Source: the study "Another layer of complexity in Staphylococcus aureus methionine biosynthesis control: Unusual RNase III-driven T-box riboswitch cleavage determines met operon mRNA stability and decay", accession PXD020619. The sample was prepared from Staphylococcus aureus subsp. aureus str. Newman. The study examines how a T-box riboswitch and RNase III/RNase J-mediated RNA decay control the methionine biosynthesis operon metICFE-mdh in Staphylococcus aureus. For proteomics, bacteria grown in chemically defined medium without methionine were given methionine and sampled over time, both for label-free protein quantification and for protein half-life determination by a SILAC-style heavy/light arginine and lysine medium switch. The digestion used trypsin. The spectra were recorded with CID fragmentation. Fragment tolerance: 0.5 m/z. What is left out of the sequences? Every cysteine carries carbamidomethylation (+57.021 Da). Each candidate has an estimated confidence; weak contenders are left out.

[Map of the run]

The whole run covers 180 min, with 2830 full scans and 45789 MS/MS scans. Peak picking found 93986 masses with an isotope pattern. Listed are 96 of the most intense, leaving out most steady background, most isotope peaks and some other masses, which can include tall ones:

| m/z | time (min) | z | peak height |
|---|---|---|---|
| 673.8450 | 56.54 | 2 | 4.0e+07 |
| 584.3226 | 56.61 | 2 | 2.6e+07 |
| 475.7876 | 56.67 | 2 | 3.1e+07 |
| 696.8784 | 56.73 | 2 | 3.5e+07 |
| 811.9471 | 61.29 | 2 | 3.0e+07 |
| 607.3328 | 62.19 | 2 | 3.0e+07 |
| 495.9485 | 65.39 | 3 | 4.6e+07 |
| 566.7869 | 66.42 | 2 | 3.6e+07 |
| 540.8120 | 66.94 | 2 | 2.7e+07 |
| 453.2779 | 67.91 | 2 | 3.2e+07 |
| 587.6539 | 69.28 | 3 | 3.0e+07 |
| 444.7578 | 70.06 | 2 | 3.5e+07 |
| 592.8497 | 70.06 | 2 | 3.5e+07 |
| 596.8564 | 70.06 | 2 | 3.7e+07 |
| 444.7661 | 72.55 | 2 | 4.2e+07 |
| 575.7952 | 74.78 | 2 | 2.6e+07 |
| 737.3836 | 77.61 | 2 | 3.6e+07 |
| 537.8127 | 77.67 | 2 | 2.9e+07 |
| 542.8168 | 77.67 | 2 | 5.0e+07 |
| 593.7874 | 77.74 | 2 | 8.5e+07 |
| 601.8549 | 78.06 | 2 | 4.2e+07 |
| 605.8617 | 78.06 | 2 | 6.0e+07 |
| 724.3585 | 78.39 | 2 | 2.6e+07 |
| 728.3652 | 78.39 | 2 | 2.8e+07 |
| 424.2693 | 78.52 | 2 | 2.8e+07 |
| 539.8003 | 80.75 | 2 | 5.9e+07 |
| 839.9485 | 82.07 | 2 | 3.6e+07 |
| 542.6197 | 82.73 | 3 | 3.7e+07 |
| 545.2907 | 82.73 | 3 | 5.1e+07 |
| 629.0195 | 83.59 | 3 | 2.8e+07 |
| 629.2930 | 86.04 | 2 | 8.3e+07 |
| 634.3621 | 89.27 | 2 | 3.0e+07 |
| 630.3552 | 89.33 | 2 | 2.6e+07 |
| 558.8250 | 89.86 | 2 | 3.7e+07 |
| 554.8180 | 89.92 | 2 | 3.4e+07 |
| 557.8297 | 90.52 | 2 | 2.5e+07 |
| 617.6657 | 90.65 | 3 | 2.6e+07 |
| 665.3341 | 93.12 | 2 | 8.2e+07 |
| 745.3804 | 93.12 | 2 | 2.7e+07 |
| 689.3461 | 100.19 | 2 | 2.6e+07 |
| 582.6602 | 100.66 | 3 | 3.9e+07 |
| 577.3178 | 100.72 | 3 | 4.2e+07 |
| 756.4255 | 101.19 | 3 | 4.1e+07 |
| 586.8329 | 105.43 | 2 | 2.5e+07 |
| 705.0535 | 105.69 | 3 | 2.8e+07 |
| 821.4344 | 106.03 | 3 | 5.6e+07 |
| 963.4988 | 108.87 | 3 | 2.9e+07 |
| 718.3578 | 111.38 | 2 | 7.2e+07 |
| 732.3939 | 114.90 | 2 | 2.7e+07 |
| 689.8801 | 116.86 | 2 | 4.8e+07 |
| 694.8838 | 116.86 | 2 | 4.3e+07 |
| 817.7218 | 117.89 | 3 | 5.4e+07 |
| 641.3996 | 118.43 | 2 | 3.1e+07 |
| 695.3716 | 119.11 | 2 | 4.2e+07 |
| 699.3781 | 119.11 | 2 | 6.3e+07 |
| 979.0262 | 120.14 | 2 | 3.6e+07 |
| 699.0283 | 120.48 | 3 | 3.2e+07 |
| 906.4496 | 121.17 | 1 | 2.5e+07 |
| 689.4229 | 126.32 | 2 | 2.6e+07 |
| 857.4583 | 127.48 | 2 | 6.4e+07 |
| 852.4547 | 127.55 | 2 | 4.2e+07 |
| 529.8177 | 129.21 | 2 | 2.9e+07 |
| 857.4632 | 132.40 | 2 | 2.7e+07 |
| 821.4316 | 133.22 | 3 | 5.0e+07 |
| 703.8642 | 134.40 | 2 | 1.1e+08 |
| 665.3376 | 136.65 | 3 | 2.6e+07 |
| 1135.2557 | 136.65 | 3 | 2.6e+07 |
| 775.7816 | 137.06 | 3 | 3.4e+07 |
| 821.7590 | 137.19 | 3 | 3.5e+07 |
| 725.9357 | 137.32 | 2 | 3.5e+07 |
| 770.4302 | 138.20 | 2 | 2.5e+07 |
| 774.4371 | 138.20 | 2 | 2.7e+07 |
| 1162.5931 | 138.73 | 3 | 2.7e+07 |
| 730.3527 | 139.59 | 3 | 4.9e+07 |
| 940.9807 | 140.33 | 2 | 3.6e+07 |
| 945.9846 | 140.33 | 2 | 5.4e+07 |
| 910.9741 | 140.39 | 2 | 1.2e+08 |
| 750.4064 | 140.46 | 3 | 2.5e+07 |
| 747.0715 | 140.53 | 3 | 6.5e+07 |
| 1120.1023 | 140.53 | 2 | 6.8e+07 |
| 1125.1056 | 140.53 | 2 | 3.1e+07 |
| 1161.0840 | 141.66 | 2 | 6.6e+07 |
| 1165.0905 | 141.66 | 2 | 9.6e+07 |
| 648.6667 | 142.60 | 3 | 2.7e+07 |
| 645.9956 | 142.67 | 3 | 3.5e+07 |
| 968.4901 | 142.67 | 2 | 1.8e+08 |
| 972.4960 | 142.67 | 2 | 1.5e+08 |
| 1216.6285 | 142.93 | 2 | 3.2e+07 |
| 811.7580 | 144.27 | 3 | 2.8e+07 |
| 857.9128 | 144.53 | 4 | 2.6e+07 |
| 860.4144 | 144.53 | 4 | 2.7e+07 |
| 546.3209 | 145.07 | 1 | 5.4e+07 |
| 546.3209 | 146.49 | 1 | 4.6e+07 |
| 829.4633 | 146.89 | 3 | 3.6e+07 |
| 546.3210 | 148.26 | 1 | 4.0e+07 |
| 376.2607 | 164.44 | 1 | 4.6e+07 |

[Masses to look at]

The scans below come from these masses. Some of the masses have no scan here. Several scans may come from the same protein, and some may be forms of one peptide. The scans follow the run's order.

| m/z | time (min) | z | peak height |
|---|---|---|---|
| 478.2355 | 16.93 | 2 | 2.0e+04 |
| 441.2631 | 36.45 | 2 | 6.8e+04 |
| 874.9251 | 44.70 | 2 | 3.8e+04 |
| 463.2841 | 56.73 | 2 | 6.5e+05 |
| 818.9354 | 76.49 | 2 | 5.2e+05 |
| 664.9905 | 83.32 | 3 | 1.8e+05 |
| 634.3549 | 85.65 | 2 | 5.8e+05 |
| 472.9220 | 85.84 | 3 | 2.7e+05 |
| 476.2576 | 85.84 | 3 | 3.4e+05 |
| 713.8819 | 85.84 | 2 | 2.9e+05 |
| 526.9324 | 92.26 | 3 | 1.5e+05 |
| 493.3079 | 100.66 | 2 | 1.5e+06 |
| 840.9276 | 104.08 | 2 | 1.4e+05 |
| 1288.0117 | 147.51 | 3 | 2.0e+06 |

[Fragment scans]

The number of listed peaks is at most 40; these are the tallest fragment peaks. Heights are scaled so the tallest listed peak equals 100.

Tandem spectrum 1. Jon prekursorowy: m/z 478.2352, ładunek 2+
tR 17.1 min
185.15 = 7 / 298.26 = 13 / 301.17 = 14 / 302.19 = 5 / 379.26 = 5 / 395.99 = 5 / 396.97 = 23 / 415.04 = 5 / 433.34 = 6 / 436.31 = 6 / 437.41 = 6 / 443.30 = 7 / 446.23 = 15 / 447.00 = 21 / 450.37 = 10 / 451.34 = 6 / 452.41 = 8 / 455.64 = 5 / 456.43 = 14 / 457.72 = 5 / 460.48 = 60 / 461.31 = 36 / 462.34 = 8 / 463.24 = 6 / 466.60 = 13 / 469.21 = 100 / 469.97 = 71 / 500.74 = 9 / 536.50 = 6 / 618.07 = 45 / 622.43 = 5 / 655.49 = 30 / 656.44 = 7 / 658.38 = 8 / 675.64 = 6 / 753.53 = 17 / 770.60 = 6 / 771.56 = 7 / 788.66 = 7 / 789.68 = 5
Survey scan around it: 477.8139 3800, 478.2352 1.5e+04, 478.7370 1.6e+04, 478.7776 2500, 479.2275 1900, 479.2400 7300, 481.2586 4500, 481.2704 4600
Best hit: YHNNEIR(+10.01) (fairly confident, 95%)
Source protein: 4-amino-4-deoxychorismate lyase (pabC, A0A0H3KBG6)
Fragment assignments: [(185.15, "y1"), (298.26, "y2"), (301.17, "b2"), (396.97, "y6++"), (469.21, "p-H2O++"), (655.49, "y5"), (656.44, "y5 isotope"), (658.38, "b5"), (753.53, "b6-H2O"), (771.56, "b6")]

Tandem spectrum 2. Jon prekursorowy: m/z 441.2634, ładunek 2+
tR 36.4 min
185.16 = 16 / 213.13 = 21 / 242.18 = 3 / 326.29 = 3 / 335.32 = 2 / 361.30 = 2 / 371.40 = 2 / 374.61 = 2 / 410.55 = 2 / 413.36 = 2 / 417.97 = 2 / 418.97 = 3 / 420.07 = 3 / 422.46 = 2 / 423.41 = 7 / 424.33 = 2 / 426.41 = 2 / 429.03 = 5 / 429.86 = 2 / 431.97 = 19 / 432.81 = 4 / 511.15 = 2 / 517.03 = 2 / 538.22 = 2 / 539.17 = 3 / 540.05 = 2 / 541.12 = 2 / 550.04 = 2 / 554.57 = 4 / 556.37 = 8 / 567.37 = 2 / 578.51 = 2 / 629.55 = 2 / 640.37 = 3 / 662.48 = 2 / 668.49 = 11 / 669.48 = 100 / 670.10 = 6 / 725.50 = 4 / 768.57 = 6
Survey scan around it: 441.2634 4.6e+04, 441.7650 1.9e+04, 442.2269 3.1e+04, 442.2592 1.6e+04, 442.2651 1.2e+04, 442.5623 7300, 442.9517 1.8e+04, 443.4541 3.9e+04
Best hit: IVLNAESK(+8.01) (confident, 99%)
Source protein: 4-amino-4-deoxychorismate lyase (pabC, A0A0H3KBG6)
Fragment assignments: [(185.16, "a2"), (213.13, "b2"), (242.18, "y2"), (326.29, "b3"), (423.41, "b4-NH3"), (431.97, "p-H2O++"), (556.37, "y5"), (640.37, "b6"), (669.48, "y6"), (768.57, "y7")]

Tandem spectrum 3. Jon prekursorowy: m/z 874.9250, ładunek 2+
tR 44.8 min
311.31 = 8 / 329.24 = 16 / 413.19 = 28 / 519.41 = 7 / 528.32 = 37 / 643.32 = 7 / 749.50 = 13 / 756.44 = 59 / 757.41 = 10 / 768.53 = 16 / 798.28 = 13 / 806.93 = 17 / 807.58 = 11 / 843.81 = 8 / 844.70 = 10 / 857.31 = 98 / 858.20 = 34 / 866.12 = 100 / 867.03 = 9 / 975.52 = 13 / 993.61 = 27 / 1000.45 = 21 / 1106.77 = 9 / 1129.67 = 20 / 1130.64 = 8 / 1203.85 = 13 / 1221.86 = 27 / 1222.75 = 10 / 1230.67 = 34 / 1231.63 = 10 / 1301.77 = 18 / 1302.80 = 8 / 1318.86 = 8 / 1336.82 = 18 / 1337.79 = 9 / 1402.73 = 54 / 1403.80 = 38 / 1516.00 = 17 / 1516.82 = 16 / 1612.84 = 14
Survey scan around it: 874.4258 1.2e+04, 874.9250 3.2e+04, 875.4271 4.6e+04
Best hit: K(+8.01)PITATEEDLDDNNR(+10.01) (confident, 99%)
Source protein: Ribosomal RNA small subunit methyltransferase H (rsmH, A6QG79)
Fragment assignments: [(329.24, "b3-H2O"), (413.19, "y3"), (519.41, "b5"), (528.32, "y4"), (643.32, "y5"), (749.50, "b7"), (756.44, "y6"), (757.41, "y6 isotope"), (806.93, "y14++"), (866.12, "p-H2O++"), (975.52, "b9-H2O"), (993.61, "b9"), (1000.45, "y8"), (1106.77, "b10"), (1129.67, "y9"), (1130.64, "y9 isotope"), (1203.85, "b11-H2O"), (1221.86, "b11"), (1222.75, "b11 isotope"), (1230.67, "y10"), (1231.63, "y10 isotope"), (1301.77, "y11"), (1302.80, "y11 isotope"), (1318.86, "b12-H2O"), (1336.82, "b12"), (1337.79, "b12 isotope"), (1402.73, "y12"), (1403.80, "y12 isotope"), (1516.00, "y13"), (1516.82, "y13 isotope"), (1612.84, "y14")]

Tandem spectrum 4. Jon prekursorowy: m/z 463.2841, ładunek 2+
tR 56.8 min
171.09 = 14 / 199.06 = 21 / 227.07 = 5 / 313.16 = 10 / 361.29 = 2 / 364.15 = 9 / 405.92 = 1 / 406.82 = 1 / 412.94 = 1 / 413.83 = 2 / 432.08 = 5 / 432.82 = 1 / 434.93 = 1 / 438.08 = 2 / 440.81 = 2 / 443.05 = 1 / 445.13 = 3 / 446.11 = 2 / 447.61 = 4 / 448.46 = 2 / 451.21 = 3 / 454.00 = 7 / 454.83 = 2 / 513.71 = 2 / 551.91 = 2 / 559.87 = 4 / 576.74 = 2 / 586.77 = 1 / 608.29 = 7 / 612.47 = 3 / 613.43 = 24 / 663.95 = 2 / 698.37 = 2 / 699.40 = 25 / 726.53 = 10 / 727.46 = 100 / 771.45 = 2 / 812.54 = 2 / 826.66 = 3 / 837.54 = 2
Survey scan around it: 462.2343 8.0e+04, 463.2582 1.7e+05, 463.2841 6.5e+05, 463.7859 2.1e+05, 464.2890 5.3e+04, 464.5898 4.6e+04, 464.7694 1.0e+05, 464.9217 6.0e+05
Best hit: VVNPTFIK(+8.01) (confident, 98%)
Source protein: 4-amino-4-deoxychorismate lyase (pabC, A0A0H3KBG6)
Fragment assignments: [(171.09, "a2"), (199.06, "b2"), (313.16, "b3"), (364.15, "y6++"), (613.43, "y5"), (727.46, "y6"), (826.66, "y7")]

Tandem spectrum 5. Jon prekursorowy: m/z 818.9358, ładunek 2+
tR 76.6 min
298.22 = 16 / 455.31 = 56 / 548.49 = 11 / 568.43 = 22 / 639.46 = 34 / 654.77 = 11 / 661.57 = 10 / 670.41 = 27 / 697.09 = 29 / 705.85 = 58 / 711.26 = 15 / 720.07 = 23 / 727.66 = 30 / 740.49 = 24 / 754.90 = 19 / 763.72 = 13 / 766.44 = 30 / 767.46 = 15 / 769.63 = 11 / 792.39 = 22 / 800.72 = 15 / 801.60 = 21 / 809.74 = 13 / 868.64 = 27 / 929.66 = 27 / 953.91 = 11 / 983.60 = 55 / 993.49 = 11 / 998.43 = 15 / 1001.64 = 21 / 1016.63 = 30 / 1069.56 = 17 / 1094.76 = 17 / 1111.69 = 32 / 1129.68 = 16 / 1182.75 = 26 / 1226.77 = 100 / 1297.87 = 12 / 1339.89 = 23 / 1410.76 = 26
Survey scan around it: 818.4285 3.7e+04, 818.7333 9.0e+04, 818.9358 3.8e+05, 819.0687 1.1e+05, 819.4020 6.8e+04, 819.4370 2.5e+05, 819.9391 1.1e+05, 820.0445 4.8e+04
Best hit: LIAIDQDQTAIDNAK(+8.01) (tentative, 50%); or LLAIDQDQTAIDNAK(+8.01) (tentative, 50%)
The I/L forms fit the peaks equally well.
Source protein: Ribosomal RNA small subunit methyltransferase H (rsmH, A6QG79)
Fragment assignments for the first candidate: [(298.22, "b3"), (455.31, "y4"), (568.43, "y5"), (639.46, "y6"), (661.57, "y12-H2O++"), (670.41, "y12++"), (697.09, "y13-H2O++"), (705.85, "y13++"), (740.49, "y7"), (769.63, "b7"), (868.64, "y8"), (983.60, "y9"), (1069.56, "b10"), (1111.69, "y10"), (1182.75, "b11"), (1226.77, "y11"), (1297.87, "b12"), (1339.89, "y12"), (1410.76, "y13")]

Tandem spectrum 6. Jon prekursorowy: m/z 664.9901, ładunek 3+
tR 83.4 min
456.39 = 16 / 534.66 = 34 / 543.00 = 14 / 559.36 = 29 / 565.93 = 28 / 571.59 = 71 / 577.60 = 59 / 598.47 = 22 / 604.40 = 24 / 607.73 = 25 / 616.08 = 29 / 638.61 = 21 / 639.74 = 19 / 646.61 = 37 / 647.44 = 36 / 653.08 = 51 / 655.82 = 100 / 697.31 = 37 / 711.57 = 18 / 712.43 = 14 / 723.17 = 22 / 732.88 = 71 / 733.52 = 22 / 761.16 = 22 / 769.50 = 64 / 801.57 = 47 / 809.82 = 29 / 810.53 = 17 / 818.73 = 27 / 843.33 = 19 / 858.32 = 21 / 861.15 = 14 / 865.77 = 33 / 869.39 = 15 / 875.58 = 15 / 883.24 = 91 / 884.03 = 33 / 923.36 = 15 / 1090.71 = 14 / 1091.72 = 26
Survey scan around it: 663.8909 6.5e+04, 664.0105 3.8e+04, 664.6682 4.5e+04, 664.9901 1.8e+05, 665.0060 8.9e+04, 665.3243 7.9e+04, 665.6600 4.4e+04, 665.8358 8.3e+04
Best hit: FDEHAWR(+10.01)NELNDVTTK(+8.01) (confident, 99%)
Source protein: 4-amino-4-deoxychorismate lyase (pabC, A0A0H3KBG6)
Fragment assignments: [(456.39, "y4"), (534.66, "y13+++"), (598.47, "b9++"), (604.40, "y10++"), (616.08, "y15+++"), (697.31, "y11++"), (732.88, "y12++"), (769.50, "b12++"), (801.57, "y13++"), (818.73, "b13++"), (865.77, "y14++"), (869.39, "b14++"), (923.36, "y15++")]

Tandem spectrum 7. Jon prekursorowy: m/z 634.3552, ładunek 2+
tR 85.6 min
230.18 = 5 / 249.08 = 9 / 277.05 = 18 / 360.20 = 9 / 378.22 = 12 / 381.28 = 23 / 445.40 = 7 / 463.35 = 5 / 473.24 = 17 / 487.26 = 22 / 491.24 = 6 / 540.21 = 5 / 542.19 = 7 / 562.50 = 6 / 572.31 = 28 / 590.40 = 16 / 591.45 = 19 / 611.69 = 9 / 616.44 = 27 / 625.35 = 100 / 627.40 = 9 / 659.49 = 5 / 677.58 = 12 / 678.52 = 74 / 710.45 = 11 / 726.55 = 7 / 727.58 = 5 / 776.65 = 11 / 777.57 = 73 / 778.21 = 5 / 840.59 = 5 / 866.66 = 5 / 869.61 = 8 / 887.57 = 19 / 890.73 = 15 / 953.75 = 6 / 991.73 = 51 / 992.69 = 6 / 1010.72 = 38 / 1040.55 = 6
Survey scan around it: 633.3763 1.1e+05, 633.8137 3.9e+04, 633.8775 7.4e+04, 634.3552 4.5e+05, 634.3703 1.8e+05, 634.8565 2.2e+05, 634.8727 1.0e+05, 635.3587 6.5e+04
Best hit: FETIVSPLPEK(+8.01) (confident, 99%)
Source protein: 4-amino-4-deoxychorismate lyase (pabC, A0A0H3KBG6)
Fragment assignments: [(249.08, "a2"), (360.20, "b3-H2O"), (378.22, "b3"), (381.28, "y3"), (463.35, "a4"), (473.24, "b4-H2O"), (491.24, "b4"), (562.50, "a5"), (572.31, "b5-H2O"), (590.40, "b5"), (591.45, "y5"), (625.35, "p-H2O++"), (659.49, "b6-H2O"), (677.58, "b6"), (678.52, "y6"), (777.57, "y7"), (869.61, "b8-H2O"), (887.57, "b8"), (890.73, "y8"), (991.73, "y9"), (992.69, "y9 isotope")]

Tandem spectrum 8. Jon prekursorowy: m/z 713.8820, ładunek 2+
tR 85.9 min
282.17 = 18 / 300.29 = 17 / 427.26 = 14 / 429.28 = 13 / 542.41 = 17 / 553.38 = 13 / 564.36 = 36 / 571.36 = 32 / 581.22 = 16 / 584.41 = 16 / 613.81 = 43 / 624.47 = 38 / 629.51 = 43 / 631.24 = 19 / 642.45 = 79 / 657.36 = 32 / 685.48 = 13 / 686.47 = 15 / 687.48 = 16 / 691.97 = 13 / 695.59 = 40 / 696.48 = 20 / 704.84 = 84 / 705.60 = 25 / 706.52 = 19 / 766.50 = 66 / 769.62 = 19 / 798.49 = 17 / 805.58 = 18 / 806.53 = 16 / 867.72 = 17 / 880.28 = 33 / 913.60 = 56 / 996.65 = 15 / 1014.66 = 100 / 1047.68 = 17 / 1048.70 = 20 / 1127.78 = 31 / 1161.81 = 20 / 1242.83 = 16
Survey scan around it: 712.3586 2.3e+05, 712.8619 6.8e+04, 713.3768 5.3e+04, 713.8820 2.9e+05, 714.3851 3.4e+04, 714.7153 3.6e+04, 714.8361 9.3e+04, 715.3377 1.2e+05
Best hit: ISVITFHSLEDR(+10.01) (confident, 99%)
Source protein: Ribosomal RNA small subunit methyltransferase H (rsmH, A6QG79)
Fragment assignments: [(300.29, "y2 or b3"), (429.28, "y3"), (542.41, "y4"), (564.36, "y9++ or b10++"), (613.81, "y10++"), (629.51, "y5"), (657.36, "y11++"), (704.84, "p-H2O++"), (766.50, "y6"), (798.49, "b7"), (867.72, "b8-H2O"), (913.60, "y7"), (996.65, "y8-H2O"), (1014.66, "y8"), (1127.78, "y9 or b10"), (1242.83, "b11")]

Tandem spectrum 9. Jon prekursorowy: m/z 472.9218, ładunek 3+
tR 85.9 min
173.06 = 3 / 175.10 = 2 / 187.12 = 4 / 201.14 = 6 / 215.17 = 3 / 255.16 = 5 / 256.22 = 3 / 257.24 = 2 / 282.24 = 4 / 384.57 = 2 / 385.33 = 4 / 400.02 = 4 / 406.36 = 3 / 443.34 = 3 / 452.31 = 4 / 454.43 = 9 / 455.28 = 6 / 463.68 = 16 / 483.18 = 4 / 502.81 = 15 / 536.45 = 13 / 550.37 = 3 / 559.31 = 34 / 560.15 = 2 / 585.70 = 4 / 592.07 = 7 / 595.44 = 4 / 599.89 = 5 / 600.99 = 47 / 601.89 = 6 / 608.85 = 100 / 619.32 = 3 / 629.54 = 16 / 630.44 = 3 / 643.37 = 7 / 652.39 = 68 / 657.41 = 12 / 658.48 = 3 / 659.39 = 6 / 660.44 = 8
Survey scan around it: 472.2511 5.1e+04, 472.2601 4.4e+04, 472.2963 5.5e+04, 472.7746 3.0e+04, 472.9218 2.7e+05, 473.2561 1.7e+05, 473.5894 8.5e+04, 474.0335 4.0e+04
Compared with scan 8, this peptide measures about 10.01 Da lighter. Moved by the same mass, divided by the ion's charge: that scan's y5 to 619.32, y10++ to 608.85, y11++ to 652.39.
Best hit: ISVITFHSLEDR (confident, 99%)
Source protein: Ribosomal RNA small subunit methyltransferase H (rsmH, A6QG79)
Fragment assignments: [(173.06, "a2"), (175.10, "y1"), (201.14, "b2"), (452.31, "y7++"), (502.81, "y8++"), (559.31, "y9++"), (608.85, "y10++"), (619.32, "y5"), (652.39, "y11++")]

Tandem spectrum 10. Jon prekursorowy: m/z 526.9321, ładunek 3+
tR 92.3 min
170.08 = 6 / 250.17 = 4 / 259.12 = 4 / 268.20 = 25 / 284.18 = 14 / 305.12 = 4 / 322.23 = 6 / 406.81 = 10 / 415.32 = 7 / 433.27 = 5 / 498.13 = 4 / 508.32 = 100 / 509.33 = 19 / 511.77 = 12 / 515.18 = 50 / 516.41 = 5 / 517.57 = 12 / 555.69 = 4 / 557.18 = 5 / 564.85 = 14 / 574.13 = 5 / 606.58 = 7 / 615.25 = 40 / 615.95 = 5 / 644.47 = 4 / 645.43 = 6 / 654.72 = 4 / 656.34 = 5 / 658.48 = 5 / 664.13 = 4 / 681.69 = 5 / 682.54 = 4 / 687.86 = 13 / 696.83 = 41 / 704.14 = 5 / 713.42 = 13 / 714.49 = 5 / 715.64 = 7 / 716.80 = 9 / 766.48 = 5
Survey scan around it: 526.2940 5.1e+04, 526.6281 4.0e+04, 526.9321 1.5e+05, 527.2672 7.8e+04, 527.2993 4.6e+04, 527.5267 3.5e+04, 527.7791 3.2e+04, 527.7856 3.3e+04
Best hit: WYTPSYK(+8.01)DDFLK(+8.01) (confident, 99%)
Source protein: 4-amino-4-deoxychorismate lyase (pabC, A0A0H3KBG6)
Fragment assignments: [(268.20, "y2"), (322.23, "a2"), (415.32, "y3"), (433.27, "b3-H2O"), (564.85, "y9++"), (615.25, "y10++"), (645.43, "y5"), (656.34, "b10++"), (687.86, "y11-H2O++"), (696.83, "y11++")]

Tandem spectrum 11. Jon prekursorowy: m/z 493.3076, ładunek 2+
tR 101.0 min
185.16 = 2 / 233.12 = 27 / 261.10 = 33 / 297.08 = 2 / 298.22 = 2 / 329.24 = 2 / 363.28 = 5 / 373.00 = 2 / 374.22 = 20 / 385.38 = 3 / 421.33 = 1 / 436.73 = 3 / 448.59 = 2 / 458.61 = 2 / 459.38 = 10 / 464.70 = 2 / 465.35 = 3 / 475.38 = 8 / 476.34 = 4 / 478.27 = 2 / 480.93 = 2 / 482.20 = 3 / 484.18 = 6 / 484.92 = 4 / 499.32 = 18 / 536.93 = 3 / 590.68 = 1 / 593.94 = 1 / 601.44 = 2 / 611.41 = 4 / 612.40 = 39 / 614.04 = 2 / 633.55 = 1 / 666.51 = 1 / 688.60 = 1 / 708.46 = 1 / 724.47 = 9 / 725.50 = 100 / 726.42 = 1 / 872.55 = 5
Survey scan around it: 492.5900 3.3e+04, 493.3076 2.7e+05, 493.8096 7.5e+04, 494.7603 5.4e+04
Best hit: LFLINSLR(+10.01) (tentative, 50%); or IFLINSLR(+10.01) (tentative, 50%)
The I/L forms fit the peaks equally well.
Source protein: 4-amino-4-deoxychorismate lyase (pabC, A0A0H3KBG6)
Fragment assignments for the first candidate: [(185.16, "y1"), (233.12, "a2"), (261.10, "b2"), (363.28, "y6++"), (374.22, "b3"), (385.38, "y3"), (436.73, "y7++"), (459.38, "a4"), (482.20, "y4-NH3"), (499.32, "y4"), (601.44, "b5"), (612.40, "y5"), (725.50, "y6"), (726.42, "y6 isotope"), (872.55, "y7")]

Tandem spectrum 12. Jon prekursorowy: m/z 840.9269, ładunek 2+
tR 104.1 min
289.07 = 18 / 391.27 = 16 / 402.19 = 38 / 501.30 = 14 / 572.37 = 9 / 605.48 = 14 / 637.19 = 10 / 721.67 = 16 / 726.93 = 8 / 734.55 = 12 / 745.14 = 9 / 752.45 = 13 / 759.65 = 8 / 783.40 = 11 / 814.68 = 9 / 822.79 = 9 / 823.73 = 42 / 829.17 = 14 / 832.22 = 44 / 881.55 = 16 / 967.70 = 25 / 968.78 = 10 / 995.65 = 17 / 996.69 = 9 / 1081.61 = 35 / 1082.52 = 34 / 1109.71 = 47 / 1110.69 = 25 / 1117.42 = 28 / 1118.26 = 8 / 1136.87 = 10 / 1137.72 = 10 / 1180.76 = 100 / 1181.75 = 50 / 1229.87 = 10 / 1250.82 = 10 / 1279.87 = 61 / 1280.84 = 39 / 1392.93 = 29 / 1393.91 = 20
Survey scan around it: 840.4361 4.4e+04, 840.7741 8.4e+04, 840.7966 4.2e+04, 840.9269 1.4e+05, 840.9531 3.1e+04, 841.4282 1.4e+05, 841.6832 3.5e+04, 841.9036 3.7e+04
Best hit: CQIVANNFETIIMK (confident, 99%)
Source protein: Uncharacterized protein (NWMN_0632, A0A0H3K7D8)
Fragment assignments: [(289.07, "b2"), (391.27, "y3"), (402.19, "b3"), (501.30, "b4"), (572.37, "b5"), (605.48, "y5"), (734.55, "y6"), (783.40, "b7-NH3"), (832.22, "p-H2O++"), (881.55, "y7"), (995.65, "y8"), (996.69, "y8 isotope"), (1109.71, "y9"), (1110.69, "y9 isotope"), (1180.76, "y10"), (1181.75, "y10 isotope"), (1279.87, "y11"), (1280.84, "y11 isotope"), (1392.93, "y12"), (1393.91, "y12 isotope")]

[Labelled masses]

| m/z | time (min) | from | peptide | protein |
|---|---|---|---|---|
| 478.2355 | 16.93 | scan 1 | YHNNEIR(+10.01) | pabC |
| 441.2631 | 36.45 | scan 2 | IVLNAESK(+8.01) | pabC |
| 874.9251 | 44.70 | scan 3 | K(+8.01)PITATEEDLDDNNR(+10.01) | rsmH |
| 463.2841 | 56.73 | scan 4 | VVNPTFIK(+8.01) | pabC |
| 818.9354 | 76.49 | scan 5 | LIAIDQDQTAIDNAK(+8.01) (I or L uncertain) | rsmH |
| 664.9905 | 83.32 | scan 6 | FDEHAWR(+10.01)NELNDVTTK(+8.01) | pabC |
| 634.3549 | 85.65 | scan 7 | FETIVSPLPEK(+8.01) | pabC |
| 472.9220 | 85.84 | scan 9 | ISVITFHSLEDR | rsmH |
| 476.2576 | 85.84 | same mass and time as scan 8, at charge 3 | ISVITFHSLEDR(+10.01) | rsmH |
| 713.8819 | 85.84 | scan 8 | ISVITFHSLEDR(+10.01) | rsmH |
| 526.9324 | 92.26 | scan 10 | WYTPSYK(+8.01)DDFLK(+8.01) | pabC |
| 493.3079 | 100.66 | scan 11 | LFLINSLR(+10.01) (I or L uncertain) | pabC |
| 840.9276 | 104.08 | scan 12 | CQIVANNFETIIMK | Uncharacterized protein (A0A0H3K7D8) |
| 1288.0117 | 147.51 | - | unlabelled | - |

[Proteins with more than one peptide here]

- Scans 1, 2, 4, 6, 7, 10 and 11: 7 peptides of 4-amino-4-deoxychorismate lyase (pabC, A0A0H3KBG6). These scans cover residues 35-50, 60-78, 91-98, 141-152 and 179-193 of its 202 residues.
- Scans 3, 5, 8 and 9: 3 peptides of Ribosomal RNA small subunit methyltransferase H (rsmH, A6QG79). These scans cover residues 48-62, 237-248 and 284-298 of its 311 residues.